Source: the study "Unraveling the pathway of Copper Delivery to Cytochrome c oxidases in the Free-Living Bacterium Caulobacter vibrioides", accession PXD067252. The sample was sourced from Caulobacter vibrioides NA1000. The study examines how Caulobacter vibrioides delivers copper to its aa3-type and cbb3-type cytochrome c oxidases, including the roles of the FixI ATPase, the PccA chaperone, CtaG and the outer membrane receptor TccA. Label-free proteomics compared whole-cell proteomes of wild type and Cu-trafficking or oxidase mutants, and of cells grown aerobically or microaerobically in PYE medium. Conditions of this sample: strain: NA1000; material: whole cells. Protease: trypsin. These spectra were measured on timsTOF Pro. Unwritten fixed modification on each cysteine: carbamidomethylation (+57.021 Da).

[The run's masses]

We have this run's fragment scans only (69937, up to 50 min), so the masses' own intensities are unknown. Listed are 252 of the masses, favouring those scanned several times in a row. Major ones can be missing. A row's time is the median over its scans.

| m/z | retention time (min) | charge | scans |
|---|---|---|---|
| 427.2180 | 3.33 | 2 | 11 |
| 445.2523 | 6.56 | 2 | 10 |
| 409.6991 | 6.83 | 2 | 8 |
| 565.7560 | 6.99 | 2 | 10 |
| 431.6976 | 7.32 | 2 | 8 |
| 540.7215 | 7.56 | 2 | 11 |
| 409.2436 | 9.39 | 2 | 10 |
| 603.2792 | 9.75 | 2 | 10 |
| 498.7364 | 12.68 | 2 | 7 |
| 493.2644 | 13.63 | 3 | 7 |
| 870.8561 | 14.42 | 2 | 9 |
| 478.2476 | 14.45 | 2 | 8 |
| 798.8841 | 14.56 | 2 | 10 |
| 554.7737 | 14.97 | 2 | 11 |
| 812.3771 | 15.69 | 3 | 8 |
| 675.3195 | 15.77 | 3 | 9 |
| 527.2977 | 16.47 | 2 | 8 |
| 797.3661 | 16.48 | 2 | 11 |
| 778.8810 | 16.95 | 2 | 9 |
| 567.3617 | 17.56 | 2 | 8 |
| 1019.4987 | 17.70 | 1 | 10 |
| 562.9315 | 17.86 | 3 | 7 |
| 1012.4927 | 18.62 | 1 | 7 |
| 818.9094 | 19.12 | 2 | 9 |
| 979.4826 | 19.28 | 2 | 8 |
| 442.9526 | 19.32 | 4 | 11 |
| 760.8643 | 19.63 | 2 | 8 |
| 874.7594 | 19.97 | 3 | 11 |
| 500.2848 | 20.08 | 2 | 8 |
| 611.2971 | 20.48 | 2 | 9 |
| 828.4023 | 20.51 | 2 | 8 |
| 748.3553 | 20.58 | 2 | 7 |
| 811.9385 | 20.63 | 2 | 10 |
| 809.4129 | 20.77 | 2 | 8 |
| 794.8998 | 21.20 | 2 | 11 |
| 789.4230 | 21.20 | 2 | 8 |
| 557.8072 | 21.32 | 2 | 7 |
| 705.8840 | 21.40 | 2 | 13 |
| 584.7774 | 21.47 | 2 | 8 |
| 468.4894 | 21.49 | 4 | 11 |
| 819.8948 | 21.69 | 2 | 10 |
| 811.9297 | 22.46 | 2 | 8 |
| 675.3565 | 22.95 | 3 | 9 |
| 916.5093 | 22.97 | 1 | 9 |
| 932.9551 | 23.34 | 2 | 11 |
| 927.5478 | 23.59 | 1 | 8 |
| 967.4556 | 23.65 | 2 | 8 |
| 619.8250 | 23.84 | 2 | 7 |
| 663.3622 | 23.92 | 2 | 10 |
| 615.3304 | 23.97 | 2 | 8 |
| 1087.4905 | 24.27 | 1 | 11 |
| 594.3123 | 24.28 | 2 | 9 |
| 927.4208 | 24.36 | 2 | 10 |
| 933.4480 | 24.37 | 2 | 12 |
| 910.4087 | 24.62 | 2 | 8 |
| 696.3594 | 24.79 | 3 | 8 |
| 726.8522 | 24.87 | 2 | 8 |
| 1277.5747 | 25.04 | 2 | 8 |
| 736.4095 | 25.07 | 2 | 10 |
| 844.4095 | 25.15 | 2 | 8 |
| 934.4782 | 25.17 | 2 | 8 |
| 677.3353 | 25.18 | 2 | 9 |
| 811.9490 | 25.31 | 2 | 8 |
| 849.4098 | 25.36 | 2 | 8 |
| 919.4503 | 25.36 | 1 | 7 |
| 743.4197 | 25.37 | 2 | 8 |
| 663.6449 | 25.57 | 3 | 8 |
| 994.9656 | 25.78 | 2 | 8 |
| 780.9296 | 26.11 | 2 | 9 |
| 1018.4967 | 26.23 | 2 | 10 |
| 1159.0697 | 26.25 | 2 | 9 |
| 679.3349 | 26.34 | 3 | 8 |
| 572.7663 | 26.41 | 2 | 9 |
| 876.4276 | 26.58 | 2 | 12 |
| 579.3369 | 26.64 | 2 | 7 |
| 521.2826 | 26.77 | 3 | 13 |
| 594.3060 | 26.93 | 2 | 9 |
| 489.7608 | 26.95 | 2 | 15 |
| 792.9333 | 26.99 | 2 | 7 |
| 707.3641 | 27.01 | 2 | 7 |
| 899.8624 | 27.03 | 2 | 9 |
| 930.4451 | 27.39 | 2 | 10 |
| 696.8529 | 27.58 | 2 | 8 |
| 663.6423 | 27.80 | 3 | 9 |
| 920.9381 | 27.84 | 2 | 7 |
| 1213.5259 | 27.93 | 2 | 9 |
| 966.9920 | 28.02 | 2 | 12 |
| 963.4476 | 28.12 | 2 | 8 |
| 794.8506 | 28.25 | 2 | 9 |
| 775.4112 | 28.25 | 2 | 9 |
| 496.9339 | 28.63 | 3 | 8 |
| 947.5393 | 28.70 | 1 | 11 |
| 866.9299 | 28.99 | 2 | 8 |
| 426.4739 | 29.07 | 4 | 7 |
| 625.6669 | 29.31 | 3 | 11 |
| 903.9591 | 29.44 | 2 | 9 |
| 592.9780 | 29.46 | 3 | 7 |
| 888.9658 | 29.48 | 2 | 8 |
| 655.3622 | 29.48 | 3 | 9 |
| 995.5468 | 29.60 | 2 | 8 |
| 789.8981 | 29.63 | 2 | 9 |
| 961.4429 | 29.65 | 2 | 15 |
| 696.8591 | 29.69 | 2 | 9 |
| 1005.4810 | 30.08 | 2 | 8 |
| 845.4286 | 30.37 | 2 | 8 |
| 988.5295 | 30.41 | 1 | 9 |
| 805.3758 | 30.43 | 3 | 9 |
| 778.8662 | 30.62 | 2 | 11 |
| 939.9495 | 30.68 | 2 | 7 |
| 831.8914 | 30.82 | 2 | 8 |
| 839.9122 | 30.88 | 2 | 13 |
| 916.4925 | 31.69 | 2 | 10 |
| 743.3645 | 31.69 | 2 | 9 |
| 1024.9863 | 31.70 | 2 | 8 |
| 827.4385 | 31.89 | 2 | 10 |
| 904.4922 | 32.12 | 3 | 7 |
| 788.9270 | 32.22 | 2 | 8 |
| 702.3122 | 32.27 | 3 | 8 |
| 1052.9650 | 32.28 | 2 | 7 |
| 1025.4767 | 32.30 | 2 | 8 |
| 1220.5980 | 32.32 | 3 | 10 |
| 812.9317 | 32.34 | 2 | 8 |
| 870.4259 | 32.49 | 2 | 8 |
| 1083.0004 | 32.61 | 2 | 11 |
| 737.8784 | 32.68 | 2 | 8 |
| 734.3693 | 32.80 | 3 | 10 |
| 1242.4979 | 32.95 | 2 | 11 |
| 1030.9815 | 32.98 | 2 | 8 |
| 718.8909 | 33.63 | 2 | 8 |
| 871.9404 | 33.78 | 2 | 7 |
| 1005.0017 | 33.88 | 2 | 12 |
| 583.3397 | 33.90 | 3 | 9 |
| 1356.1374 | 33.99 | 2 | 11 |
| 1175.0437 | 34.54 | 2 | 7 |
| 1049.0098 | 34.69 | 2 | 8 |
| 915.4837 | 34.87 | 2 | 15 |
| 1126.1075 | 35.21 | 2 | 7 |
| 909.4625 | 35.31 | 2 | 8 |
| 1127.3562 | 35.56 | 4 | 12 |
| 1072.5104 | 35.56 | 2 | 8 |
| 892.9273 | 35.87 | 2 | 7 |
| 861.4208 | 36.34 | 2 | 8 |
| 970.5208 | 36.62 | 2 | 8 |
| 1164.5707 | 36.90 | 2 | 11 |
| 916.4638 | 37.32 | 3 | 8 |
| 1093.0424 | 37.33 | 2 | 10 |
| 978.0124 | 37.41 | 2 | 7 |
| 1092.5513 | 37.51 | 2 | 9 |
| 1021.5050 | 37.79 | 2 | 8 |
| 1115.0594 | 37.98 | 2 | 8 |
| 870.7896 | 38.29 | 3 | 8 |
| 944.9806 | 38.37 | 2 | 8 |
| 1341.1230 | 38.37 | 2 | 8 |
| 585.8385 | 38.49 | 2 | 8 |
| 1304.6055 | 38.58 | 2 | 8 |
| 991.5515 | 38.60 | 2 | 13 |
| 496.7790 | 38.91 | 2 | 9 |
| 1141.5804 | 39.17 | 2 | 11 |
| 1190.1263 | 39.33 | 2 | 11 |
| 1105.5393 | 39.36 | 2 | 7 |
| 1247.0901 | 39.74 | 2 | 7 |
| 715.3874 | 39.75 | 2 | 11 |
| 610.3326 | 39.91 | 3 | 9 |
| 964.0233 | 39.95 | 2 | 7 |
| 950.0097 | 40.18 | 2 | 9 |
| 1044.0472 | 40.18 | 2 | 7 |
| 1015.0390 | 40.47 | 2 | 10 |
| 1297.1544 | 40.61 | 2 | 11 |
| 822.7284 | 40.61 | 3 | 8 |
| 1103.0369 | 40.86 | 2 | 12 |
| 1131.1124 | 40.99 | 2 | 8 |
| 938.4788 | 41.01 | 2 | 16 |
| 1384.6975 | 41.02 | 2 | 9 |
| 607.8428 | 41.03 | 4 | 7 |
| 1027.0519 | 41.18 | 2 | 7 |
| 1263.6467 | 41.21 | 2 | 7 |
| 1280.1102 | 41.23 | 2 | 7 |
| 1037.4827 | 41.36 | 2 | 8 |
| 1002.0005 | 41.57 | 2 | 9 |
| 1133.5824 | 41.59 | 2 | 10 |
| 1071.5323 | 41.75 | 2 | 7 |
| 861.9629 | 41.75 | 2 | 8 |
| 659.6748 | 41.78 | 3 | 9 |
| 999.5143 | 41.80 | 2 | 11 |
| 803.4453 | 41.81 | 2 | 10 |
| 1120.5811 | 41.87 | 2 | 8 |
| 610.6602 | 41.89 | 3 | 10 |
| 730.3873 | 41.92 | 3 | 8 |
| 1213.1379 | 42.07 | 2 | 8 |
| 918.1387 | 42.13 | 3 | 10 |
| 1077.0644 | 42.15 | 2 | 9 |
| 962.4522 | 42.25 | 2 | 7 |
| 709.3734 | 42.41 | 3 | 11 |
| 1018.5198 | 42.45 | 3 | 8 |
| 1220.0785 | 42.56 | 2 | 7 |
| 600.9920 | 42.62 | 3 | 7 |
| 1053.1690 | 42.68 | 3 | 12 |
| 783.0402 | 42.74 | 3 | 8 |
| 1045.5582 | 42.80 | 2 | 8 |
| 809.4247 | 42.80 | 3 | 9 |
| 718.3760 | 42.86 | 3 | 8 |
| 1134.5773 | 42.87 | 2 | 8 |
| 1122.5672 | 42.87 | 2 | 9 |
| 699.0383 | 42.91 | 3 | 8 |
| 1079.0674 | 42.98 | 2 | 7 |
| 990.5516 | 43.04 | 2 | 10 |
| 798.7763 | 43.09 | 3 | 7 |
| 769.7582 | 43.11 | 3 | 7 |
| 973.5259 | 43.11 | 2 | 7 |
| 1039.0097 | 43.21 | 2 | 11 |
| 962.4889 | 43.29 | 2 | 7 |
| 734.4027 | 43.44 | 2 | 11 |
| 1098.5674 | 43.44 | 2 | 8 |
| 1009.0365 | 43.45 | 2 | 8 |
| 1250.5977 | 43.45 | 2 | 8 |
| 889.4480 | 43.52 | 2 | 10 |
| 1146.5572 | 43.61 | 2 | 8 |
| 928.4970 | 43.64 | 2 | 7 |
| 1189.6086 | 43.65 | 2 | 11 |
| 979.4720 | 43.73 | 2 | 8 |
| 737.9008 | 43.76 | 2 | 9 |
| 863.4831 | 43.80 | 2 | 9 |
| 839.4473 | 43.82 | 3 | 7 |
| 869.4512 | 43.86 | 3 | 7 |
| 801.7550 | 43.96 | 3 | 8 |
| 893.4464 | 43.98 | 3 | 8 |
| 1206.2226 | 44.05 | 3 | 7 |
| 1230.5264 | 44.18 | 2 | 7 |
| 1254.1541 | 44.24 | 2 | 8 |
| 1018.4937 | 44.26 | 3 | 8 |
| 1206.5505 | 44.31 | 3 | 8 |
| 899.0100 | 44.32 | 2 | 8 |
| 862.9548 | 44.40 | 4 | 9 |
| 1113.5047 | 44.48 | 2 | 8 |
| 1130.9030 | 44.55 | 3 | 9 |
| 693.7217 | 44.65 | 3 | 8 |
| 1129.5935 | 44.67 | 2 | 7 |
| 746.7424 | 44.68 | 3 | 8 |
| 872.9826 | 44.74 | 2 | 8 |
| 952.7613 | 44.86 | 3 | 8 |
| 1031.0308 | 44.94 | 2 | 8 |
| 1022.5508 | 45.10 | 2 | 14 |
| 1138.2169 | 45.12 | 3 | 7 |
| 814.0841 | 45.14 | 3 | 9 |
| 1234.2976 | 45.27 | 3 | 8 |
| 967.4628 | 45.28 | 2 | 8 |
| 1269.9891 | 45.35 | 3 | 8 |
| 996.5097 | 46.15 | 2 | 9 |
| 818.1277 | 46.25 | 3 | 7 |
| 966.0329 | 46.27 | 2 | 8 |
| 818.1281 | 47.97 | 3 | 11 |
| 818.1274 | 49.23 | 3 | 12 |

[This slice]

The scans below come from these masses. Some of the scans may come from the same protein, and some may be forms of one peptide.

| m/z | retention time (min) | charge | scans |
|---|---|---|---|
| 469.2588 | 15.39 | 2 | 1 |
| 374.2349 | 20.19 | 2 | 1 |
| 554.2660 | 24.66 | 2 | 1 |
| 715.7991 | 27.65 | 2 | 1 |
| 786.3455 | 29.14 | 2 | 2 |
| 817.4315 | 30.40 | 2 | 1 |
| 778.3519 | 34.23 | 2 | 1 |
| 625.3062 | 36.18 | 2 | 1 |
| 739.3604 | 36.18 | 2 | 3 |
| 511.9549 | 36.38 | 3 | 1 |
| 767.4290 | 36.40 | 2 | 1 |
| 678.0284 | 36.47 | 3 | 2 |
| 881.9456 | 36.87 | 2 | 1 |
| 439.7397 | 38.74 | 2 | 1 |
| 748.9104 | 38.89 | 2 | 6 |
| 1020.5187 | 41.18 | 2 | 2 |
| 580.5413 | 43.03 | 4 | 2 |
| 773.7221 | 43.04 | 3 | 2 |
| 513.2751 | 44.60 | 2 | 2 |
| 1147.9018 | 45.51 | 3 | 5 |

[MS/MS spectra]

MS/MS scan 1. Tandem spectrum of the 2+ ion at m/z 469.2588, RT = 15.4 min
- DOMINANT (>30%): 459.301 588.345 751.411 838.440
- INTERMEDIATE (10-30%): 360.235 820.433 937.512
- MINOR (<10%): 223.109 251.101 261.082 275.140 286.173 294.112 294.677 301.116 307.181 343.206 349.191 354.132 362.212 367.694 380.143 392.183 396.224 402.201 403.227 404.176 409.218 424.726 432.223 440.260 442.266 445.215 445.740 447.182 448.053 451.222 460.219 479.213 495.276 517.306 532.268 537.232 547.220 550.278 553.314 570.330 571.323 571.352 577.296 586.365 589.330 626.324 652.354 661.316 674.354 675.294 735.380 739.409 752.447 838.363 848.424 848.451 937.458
Assignment: VSYEVGKR
Estimated confidence: 99%
Fragment assignments:
mz,ion
360.235,y3
459.301,y4
588.345,y5
294.677,y5++
751.411,y6
838.440,y7
479.213,b4
343.206,y3-NH3
570.330,y5-H2O
571.323,y5-NH3
367.694,y6-NH3++
820.433,y7-H2O
451.222,a4
937.512,parent
223.109,internal SY-CO
251.101,internal SY
380.143,internal SYE
392.183,internal YEV

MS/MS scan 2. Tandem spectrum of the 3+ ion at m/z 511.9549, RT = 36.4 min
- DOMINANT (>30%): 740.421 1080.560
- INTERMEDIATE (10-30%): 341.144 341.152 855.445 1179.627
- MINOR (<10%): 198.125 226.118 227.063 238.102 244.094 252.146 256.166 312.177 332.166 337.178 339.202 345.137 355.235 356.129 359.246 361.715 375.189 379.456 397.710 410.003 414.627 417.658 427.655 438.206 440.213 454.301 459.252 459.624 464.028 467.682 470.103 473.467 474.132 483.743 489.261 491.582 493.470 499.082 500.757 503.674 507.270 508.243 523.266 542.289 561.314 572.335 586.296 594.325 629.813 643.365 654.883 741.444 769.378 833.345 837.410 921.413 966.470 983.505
Assignment: AIAVVPQDPALFHR
Estimated confidence: 99%
Fragment assignments:
mz,ion
312.177,y2
459.252,y3
572.335,y4
643.365,y5
740.421,y6
855.445,y7
983.505,y8
1080.560,y9
1179.627,y10
256.166,b3
355.235,b4
454.301,b5
966.470,y8-NH3
483.743,y8-NH3++
198.125,internal PQ-CO
226.118,internal PQ
244.094,internal QD
341.144,internal PQD
440.213,internal VPQD

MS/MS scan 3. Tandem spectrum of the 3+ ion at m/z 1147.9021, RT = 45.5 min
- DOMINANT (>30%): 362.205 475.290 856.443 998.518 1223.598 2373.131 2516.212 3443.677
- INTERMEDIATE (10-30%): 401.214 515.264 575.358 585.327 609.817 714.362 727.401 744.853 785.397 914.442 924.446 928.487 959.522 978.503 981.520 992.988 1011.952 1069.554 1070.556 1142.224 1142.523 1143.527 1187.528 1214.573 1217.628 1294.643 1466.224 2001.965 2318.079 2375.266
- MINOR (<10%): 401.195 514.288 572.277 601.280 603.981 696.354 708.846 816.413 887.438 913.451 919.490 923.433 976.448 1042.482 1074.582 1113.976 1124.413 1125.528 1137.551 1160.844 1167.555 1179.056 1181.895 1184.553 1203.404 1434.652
Assignment: TDLALAEAAAAAGSEVGVCVVANDNNNGNVVISGAK
Estimated confidence: 90%
Fragment assignments:
mz,ion
362.205,y4
475.290,y5
2373.131,y24
514.288,b5
585.327,b6
714.362,b7
785.397,b8
856.443,b9
998.518,b11
1069.554,b12
914.442,y18-NH3++
696.354,b7-H2O
1142.224,parent-NH3+++
1070.556,b12 isotope

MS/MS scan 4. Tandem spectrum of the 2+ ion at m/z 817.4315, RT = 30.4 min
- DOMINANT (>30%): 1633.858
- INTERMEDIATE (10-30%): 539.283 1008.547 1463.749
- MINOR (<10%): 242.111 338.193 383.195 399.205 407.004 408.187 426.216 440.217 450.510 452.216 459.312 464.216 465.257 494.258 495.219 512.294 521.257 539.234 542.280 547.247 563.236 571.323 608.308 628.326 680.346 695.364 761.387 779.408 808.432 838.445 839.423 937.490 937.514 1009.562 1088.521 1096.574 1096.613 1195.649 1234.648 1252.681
Assignment: LGPDGVSAVSYEVGKR
Estimated confidence: 99%
Fragment assignments:
mz,ion
459.312,y4
838.445,y7
937.514,y8
1008.547,y9
1463.749,y14
383.195,b4
440.217,b5
539.283,b6
571.323,y5-NH3
1234.648,y12-NH3
608.308,b7-H2O
808.432,parent-H2O++
1633.858,parent

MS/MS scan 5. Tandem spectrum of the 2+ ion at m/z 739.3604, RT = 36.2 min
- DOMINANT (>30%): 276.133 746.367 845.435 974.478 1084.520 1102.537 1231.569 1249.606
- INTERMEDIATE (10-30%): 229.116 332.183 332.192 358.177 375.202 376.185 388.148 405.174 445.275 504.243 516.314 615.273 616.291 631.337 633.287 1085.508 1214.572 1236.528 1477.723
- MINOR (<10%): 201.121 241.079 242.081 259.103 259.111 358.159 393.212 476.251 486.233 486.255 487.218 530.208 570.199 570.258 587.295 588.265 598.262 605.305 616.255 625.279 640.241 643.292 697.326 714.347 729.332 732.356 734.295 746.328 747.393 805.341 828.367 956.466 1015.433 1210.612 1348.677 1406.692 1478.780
Assignment: EVFQEVDDALGQK
Estimated confidence: 99%
Fragment assignments:
mz,ion
332.192,y3
445.275,y4
516.314,y5
631.337,y6
746.367,y7
845.435,y8
974.478,y9
1102.537,y10
1249.606,y11
1348.677,y12
229.116,b2
376.185,b3
504.243,b4
633.287,b5
732.356,b6
956.466,y9-H2O
1084.520,y10-H2O
1085.508,y10-NH3
358.177,b3-H2O
486.233,b4-H2O
487.218,b4-NH3
615.273,b5-H2O
616.255,b5-NH3
714.347,b6-H2O
1015.433,b9-H2O
201.121,a2
476.251,a4
1477.723,parent
276.133,internal FQ
375.202,internal VFQ
405.174,internal FQE

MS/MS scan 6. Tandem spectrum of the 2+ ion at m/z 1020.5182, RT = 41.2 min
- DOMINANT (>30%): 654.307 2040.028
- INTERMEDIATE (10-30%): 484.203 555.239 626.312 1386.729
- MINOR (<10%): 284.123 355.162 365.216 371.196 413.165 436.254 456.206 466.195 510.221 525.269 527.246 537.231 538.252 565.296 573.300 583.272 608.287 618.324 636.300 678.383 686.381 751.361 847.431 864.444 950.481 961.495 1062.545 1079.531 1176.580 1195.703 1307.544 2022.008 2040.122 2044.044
Assignment: APDAEAVPLNTPADLEAFAK
Estimated confidence: 99%
Fragment assignments:
mz,ion
365.216,y3
436.254,y4
565.296,y5
678.383,y6
961.495,y9
1062.545,y10
1386.729,y13
284.123,b3
355.162,b4
484.203,b5
555.239,b6
654.307,b7
751.361,b8
864.444,b9
1079.531,b11
1176.580,b12
466.195,b5-H2O
537.231,b6-H2O
636.300,b7-H2O
456.206,a5
527.246,a6
626.312,a7
2040.028,parent
413.165,internal PDAE
583.272,internal PDAEAV

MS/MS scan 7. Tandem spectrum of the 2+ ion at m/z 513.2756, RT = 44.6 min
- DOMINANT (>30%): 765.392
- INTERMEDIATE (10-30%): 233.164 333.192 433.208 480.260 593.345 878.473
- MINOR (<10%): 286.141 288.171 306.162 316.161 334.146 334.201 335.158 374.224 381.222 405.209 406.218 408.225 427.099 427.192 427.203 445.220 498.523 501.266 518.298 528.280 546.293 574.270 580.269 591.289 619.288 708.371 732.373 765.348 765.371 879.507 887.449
Assignment: FLGDLFWK
Estimated confidence: 99%
Fragment assignments:
mz,ion
333.192,y2
480.260,y3
593.345,y4
708.371,y5
765.392,y6
878.473,y7
433.208,b4
546.293,b5
528.280,b5-H2O
233.164,a2
518.298,a5
286.141,internal LGD

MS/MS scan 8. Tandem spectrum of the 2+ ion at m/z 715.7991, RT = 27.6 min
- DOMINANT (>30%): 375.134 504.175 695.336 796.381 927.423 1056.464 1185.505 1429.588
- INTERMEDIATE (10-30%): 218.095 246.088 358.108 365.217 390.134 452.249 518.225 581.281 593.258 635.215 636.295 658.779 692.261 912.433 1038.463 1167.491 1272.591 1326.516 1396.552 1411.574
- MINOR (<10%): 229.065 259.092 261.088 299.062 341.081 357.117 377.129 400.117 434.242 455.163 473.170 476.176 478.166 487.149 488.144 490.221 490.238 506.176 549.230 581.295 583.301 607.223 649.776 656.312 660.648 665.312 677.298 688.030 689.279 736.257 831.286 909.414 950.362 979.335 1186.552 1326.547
Assignment: NMEEMTNESFAK
Estimated confidence: 99%
Fragment assignments:
mz,ion
365.217,y3
452.249,y4
581.295,y5
695.336,y6
796.381,y7
927.423,y8
1056.464,y9
1185.505,y10
593.258,y10++
658.779,y11++
246.088,b2
375.134,b3
504.175,b4
635.215,b5
736.257,b6
979.335,b8
434.242,y4-H2O
909.414,y8-H2O
1038.463,y9-H2O
1167.491,y10-H2O
649.776,y11-H2O++
229.065,b2-NH3
357.117,b3-H2O
358.108,b3-NH3
487.149,b4-NH3
218.095,a2
476.176,a4
607.223,a5
259.092,internal EE
261.088,internal ME
390.134,internal MEE

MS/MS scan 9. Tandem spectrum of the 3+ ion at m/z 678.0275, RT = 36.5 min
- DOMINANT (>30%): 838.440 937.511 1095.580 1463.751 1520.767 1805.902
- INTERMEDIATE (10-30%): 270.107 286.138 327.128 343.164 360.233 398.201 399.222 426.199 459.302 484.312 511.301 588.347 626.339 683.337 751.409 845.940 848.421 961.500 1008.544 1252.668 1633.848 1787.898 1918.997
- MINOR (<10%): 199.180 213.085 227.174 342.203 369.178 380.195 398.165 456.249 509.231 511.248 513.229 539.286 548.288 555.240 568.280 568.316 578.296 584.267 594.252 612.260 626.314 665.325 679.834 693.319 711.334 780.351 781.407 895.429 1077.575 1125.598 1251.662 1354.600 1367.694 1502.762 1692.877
Against scan 4, this peptide measures about 398.21 Da heavier. The peaks in common include scan 4's y4, y9 and y14. Moved by the same mass: scan 4's b4 to 781.407 (b8 here), b5 to 838.440 (b9 here), b6 to 937.511 (b10 here).
Assignment: IIDGLGPDGVSAVSYEVGKR
Estimated confidence: 99%
Fragment assignments:
mz,ion
360.233,y3
459.302,y4
588.347,y5
751.409,y6
1008.544,y9
548.288,y10++
1251.662,y12
626.339,y12++
1463.751,y14
1520.767,y15
1633.848,y16
845.940,y17++
1805.902,y18
1918.997,y19
227.174,b2
342.203,b3
399.222,b4
781.407,b8
838.440,b9
937.511,b10
1095.580,b12
539.286,y10-H2O++
1502.762,y15-H2O
1787.898,y18-H2O
1077.575,b12-H2O
199.180,a2
213.085,internal PD
270.107,internal GPD
286.138,internal IDG
327.128,internal GPDG
369.178,internal PDGV

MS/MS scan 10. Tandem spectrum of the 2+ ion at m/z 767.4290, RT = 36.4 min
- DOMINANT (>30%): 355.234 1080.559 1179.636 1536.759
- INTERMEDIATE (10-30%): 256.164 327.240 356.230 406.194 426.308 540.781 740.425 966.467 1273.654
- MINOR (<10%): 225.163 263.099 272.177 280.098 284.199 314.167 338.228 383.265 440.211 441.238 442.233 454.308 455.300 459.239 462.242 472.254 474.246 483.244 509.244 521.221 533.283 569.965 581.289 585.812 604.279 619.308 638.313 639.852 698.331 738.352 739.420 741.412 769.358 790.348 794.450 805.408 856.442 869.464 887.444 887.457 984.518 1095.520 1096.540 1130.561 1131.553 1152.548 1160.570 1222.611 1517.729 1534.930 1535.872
Same neutral mass as scan 2, in a different charge state and at about the same time. Shared peaks include scan 2's b3, b4, b5, y6, y9 and y10.
Assignment: AIAVVPQDPALFHR
Estimated confidence: 90%
Fragment assignments:
mz,ion
459.239,y3
740.425,y6
1080.559,y9
540.781,y9++
1179.636,y10
639.852,y11++
256.164,b3
355.234,b4
454.308,b5
794.450,b8
441.238,y3-H2O
966.467,y8-NH3
483.244,y8-H2O++
327.240,a4
426.308,a5
284.199,internal IAV
383.265,internal IAVV
440.211,internal VPQD

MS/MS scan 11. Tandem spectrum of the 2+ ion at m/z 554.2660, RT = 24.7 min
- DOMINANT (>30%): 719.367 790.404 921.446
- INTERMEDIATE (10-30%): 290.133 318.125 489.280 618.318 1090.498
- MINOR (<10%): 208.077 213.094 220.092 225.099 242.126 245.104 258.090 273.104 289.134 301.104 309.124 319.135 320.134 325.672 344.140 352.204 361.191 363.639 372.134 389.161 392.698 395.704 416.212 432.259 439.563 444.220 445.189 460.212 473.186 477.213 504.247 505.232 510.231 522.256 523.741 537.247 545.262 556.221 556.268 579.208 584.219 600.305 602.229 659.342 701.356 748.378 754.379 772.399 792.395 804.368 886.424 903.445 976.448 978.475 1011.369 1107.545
Assignment: WMATEGGVTR
Estimated confidence: 99%
Fragment assignments:
mz,ion
432.259,y4
489.280,y5
618.318,y6
719.367,y7
790.404,y8
395.704,y8++
921.446,y9
318.125,b2
389.161,b3
600.305,y6-H2O
701.356,y7-H2O
772.399,y8-H2O
903.445,y9-H2O
290.133,a2
545.262,parent-H2O++

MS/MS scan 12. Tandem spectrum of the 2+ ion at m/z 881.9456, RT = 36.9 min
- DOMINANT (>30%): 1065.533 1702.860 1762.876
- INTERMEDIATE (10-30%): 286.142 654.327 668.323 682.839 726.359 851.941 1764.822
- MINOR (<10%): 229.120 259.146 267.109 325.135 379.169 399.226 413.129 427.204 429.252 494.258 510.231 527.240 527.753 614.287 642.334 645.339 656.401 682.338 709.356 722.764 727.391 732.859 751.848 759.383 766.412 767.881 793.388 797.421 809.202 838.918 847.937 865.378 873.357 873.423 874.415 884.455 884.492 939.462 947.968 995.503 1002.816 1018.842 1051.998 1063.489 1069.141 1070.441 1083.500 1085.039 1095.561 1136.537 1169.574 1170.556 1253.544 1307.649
Assignment: IDGLGPDGVSAVSYEVGK
Estimated confidence: 80%
Alternatives: none of these (20%)
Fragment assignments:
mz,ion
682.338,y6
939.462,y9
1095.561,y11
1307.649,y13
654.327,y13++
682.839,y14++
767.881,y16++
229.120,b2
286.142,b3
399.226,b4
668.323,b7
759.383,y16-NH3++
873.423,parent-NH3++
1762.876,parent

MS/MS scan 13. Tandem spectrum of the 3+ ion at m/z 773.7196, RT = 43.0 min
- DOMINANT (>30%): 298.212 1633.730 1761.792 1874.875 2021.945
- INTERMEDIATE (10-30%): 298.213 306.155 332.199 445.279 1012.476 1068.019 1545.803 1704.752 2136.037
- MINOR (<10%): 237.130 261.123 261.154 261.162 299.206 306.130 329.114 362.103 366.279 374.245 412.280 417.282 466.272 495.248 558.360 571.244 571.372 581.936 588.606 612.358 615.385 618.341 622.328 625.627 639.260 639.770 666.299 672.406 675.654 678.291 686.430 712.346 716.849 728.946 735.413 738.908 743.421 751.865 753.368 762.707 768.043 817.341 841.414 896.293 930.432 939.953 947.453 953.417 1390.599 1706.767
Assignment: ALLFLGAGSVIHGMHHEQDMR
Estimated confidence: 99%
Fragment assignments:
mz,ion
306.155,y2
678.291,y5
639.260,y10++
1390.599,y11
1633.730,y14
1704.752,y15
1761.792,y16
1874.875,y17
2021.945,y18
1068.019,y19++
712.346,y19+++
298.213,b3
445.279,b4
558.360,b5
615.385,b6
686.430,b7
417.282,a4
768.043,parent-NH3+++
261.162,internal LF
374.245,internal LLF

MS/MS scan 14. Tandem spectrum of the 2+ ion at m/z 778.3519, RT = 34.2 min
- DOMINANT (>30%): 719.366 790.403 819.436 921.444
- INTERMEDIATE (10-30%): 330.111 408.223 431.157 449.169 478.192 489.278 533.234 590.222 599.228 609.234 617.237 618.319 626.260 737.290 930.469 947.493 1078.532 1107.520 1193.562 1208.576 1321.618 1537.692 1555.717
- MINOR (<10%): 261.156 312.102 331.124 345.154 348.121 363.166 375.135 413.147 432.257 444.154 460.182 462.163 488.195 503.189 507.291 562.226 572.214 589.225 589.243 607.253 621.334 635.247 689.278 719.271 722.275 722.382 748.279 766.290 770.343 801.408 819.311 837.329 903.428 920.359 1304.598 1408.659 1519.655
Compared with scan 11, the neutral mass is about 448.17 Da heavier. The peaks in common include scan 11's y4, y5, y6, y7, y8 and y9. Shifted by that mass: that scan's b2 to 766.290 (b6 here), b3 to 837.329 (b7 here).
Assignment: ESMTWMATEGGVTR
Estimated confidence: 99%
Fragment assignments:
mz,ion
432.257,y4
489.278,y5
618.319,y6
719.366,y7
790.403,y8
921.444,y9
1107.520,y10
1208.576,y11
348.121,b3
449.169,b4
635.247,b5
766.290,b6
837.329,b7
903.428,y9-H2O
330.111,b3-H2O
431.157,b4-H2O
617.237,b5-H2O
748.279,b6-H2O
819.311,b7-H2O
920.359,b8-H2O
607.253,a5
Likely interfering peptide: FSQDMQPTNVFGGK (2+, m/z 778.36): y3 261.156, b3 363.166, y4 408.223, b4 478.192, y5 507.291, b5 609.234, y6 621.334, y7 722.382, b6 737.290, y8 819.436, y9 947.493, y10 1078.532, y11 1193.562, y12 1321.618, y13 1408.659

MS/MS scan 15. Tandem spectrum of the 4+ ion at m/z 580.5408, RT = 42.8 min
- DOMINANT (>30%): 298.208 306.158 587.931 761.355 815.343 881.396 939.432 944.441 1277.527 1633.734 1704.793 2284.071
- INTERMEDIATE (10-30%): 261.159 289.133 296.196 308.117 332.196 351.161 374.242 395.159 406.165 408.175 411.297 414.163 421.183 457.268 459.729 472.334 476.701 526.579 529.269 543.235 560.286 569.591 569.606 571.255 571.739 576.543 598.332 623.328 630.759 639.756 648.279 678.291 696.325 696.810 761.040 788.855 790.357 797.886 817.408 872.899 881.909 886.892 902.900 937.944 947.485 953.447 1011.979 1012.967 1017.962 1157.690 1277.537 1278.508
Same neutral mass as scan 13, at another charge and at about the same time. Shared peaks include that scan's b3, y2, y5 and y14.
Assignment: ALLFLGAGSVIHGMHHEQDMR
Estimated confidence: 99%
Fragment assignments:
mz,ion
306.158,y2
421.183,y3
678.291,y5
815.343,y6
408.175,y6++
476.701,y7++
1277.527,y10
788.855,y13++
1633.734,y14
1704.793,y15
881.396,y16++
587.931,y16+++
937.944,y17++
298.208,b3
289.133,y2-NH3
630.759,y10-NH3++
872.899,y16-NH3++
261.159,internal LF
374.242,internal LLF
406.165,internal MHH

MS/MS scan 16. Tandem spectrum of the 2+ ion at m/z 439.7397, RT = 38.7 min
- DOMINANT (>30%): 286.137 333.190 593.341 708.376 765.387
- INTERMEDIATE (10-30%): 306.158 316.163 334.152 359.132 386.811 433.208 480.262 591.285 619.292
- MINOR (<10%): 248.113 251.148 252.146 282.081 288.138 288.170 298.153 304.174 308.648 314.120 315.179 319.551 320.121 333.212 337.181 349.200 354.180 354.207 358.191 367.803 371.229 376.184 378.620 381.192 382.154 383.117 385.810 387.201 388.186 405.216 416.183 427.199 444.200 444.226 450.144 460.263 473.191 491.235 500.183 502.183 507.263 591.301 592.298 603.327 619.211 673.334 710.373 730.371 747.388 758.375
Relative to scan 7, this peptide measures about 147.07 Da lighter. The peaks in common include that scan's y2, y3, y4, y5 and y6. Moved by the same mass: scan 7's b4 to 286.137 (b3 here).
Assignment: LGDLFWK
Estimated confidence: 99%
Fragment assignments:
mz,ion
333.190,y2
480.262,y3
593.341,y4
708.376,y5
765.387,y6
286.137,b3
315.179,y2-H2O
316.163,y2-NH3
747.388,y6-H2O
306.158,internal FW-CO
334.152,internal FW
376.184,internal DLF
433.208,internal GDLF

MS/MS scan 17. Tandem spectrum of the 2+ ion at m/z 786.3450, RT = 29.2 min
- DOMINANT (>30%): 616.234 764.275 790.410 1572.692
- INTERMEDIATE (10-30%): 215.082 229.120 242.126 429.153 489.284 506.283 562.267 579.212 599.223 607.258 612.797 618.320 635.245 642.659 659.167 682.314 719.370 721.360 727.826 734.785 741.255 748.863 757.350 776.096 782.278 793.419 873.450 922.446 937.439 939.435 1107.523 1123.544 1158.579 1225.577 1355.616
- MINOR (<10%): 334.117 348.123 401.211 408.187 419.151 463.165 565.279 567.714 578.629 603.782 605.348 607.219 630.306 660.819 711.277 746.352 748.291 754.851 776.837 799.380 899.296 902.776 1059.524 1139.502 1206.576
Against scan 14, the neutral mass is about 15.99 Da heavier. Recurring here: that scan's b3, b5, y5, y6, y7 and y8. Moved by the same mass: scan 14's b6 to 782.278, y9 to 937.439.
Assignment: ESMTWM[Oxidation]ATEGGVTR
Estimated confidence: 99%
Fragment assignments:
mz,ion
489.284,y5
618.320,y6
719.370,y7
790.410,y8
937.439,y9
562.267,y10++
612.797,y11++
1355.616,y12
348.123,b3
635.245,b5
782.278,b6
873.450,y9-CH4SO
1059.524,y10-CH4SO
1206.576,y11-H2O
603.782,y11-H2O++
764.275,b6-H2O
607.258,a5

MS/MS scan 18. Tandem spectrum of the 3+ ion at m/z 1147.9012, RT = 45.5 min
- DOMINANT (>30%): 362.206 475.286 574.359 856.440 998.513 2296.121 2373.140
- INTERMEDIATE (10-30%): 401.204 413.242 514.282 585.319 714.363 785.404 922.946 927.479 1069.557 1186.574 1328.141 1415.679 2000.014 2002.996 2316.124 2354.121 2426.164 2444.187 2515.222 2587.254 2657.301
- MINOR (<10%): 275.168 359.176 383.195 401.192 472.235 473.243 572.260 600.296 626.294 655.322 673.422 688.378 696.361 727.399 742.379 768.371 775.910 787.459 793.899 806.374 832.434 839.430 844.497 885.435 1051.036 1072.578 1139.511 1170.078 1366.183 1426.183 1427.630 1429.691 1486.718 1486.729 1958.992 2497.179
The same precursor as scan 3 and at about the same time. Recurring here: that scan's b7, b8, b9, b11, b12, y4, y5 and y24.
Assignment: TDLALAEAAAAAGSEVGVCVVANDNNNGNVVISGAK
Estimated confidence: 99%
Fragment assignments:
mz,ion
275.168,y3
362.206,y4
475.286,y5
574.359,y6
673.422,y7
787.459,y8
844.497,y9
1072.578,y11
1415.679,y14
1486.729,y15
922.946,y18++
2316.124,y23
2373.140,y24
2444.187,y25
2515.222,y26
2657.301,y28
401.204,b4
514.282,b5
585.319,b6
714.363,b7
785.404,b8
856.440,b9
927.479,b10
998.513,b11
1069.557,b12
2426.164,y25-H2O
2497.179,y26-H2O
383.195,b4-H2O
696.361,b7-H2O
359.176,internal VCV
413.242,internal DLAL

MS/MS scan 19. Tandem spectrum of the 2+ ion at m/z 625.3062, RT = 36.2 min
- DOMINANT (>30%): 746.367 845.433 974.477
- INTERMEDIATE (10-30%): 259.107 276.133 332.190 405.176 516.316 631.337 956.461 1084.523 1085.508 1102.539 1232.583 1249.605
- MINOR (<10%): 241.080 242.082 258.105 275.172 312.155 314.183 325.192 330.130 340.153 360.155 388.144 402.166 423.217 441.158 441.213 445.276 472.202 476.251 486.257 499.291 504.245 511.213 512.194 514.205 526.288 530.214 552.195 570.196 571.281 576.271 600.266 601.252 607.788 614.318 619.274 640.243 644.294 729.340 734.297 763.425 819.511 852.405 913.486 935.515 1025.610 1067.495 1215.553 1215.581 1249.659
Against scan 5, this peptide measures about 228.11 Da lighter. Recurring here: scan 5's y3, y4, y5, y6, y7, y8, y9 and y10. Moved by the same mass: scan 5's b4 to 276.133 (b2 here), b5 to 405.176 (b3 here), b6 to 504.245 (b4 here).
Assignment: FQEVDDALGQK
Estimated confidence: 99%
Fragment assignments:
mz,ion
275.172,y2
332.190,y3
445.276,y4
516.316,y5
631.337,y6
746.367,y7
845.433,y8
423.217,y8++
974.477,y9
1102.539,y10
276.133,b2
405.176,b3
504.245,b4
619.274,b5
734.297,b6
314.183,y3-H2O
499.291,y5-NH3
614.318,y6-NH3
729.340,y7-NH3
956.461,y9-H2O
1084.523,y10-H2O
259.107,b2-NH3
388.144,b3-NH3
601.252,b5-H2O
1085.508,b10-H2O
476.251,a4
1249.605,parent
330.130,internal VDD
472.202,internal QEVD

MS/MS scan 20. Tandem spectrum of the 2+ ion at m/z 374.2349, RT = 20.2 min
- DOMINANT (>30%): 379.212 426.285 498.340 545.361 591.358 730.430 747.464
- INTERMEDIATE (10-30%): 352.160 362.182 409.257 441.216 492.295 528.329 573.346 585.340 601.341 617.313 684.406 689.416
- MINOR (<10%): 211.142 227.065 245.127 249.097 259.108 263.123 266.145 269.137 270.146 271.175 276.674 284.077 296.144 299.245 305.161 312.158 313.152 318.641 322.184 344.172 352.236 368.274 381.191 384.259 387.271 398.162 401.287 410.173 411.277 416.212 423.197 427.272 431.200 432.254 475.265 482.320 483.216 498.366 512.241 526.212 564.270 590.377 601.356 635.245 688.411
Assignment: unknown

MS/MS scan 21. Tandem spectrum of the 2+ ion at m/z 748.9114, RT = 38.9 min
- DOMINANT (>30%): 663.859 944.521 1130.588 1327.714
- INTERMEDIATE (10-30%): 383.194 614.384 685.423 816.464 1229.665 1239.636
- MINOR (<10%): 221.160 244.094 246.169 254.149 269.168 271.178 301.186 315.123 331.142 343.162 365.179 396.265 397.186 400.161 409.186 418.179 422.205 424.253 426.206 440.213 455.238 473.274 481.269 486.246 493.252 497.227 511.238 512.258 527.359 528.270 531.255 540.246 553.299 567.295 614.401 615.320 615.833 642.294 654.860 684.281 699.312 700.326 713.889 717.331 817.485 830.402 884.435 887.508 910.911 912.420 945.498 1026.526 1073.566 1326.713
Assignment: AVPVGEGAMASLIGPK
Estimated confidence: 99%
Fragment assignments:
mz,ion
301.186,y3
527.359,y5
614.384,y6
685.423,y7
816.464,y8
887.508,y9
944.521,y10
1073.566,y11
1130.588,y12
1229.665,y13
615.320,y13++
1326.713,y14
663.859,y14++
424.253,b5
553.299,b6
654.860,y14-H2O++
244.094,internal GEG
254.149,internal PVG
331.142,internal GAMA
343.162,internal VGEG
383.194,internal PVGE
440.213,internal PVGEG

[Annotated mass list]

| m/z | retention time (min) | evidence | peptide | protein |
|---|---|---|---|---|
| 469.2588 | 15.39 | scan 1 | VSYEVGKR | nuoL |
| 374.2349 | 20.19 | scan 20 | not assigned | - |
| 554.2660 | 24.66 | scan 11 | WMATEGGVTR | Malonyl CoA-acyl carrier protein transacylase (A0A0H3C853) |
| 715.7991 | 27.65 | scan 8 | NMEEMTNESFAK | Multidrug resistance ABC transporter, ATP-binding and permease components (A0A0H3CF72) |
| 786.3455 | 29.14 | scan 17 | ESMTWM[Oxidation]ATEGGVTR | Malonyl CoA-acyl carrier protein transacylase (A0A0H3C853) |
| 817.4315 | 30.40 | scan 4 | LGPDGVSAVSYEVGKR | nuoL |
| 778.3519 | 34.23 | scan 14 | ESMTWMATEGGVTR | Malonyl CoA-acyl carrier protein transacylase (A0A0H3C853) |
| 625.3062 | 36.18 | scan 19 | FQEVDDALGQK | Malonyl CoA-acyl carrier protein transacylase (A0A0H3C853) |
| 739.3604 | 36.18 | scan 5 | EVFQEVDDALGQK | Malonyl CoA-acyl carrier protein transacylase (A0A0H3C853) |
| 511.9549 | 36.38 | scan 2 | AIAVVPQDPALFHR | Multidrug resistance ABC transporter, ATP-binding and permease components (A0A0H3CF72) |
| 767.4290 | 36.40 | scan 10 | AIAVVPQDPALFHR | Multidrug resistance ABC transporter, ATP-binding and permease components (A0A0H3CF72) |
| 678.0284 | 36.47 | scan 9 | IIDGLGPDGVSAVSYEVGKR | nuoL |
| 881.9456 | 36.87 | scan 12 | IDGLGPDGVSAVSYEVGK (uncertain) | nuoL, if the peptide is right |
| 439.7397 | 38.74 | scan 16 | LGDLFWK | nuoL |
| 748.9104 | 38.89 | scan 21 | AVPVGEGAMASLIGPK | Malonyl CoA-acyl carrier protein transacylase (A0A0H3C853) |
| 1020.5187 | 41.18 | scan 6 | APDAEAVPLNTPADLEAFAK | Malonyl CoA-acyl carrier protein transacylase (A0A0H3C853) |
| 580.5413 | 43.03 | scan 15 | ALLFLGAGSVIHGMHHEQDMR | nuoL |
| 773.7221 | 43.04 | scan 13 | ALLFLGAGSVIHGMHHEQDMR | nuoL |
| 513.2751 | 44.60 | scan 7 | FLGDLFWK | nuoL |
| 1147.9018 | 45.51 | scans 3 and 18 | TDLALAEAAAAAGSEVGVCVVANDNNNGNVVISGAK | Malonyl CoA-acyl carrier protein transacylase (A0A0H3C853) |

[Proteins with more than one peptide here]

- Scans 1, 4, 7, 9, 13, 15 and 16: 6 peptides of NADH-quinone oxidoreductase chain L (nuoL, A0A0H3C8S0). These scans cover residues 351-371, 622-629 and 635-654 of its 686 residues. Scan 12 may belong here too.
- Scans 2, 8 and 10: 2 peptides of Multidrug resistance ABC transporter, ATP-binding and permease components (CCNA_03533, A0A0H3CF72). These scans cover residues 108-119 and 433-446 of its 597 residues.
- Scans 3, 5, 6, 11, 14, 17, 18, 19 and 21: 7 peptides of Malonyl CoA-acyl carrier protein transacylase (CCNA_01746, A0A0H3C853). These scans cover residues 30-42, 126-177, 262-275 and 293-312 of its 314 residues.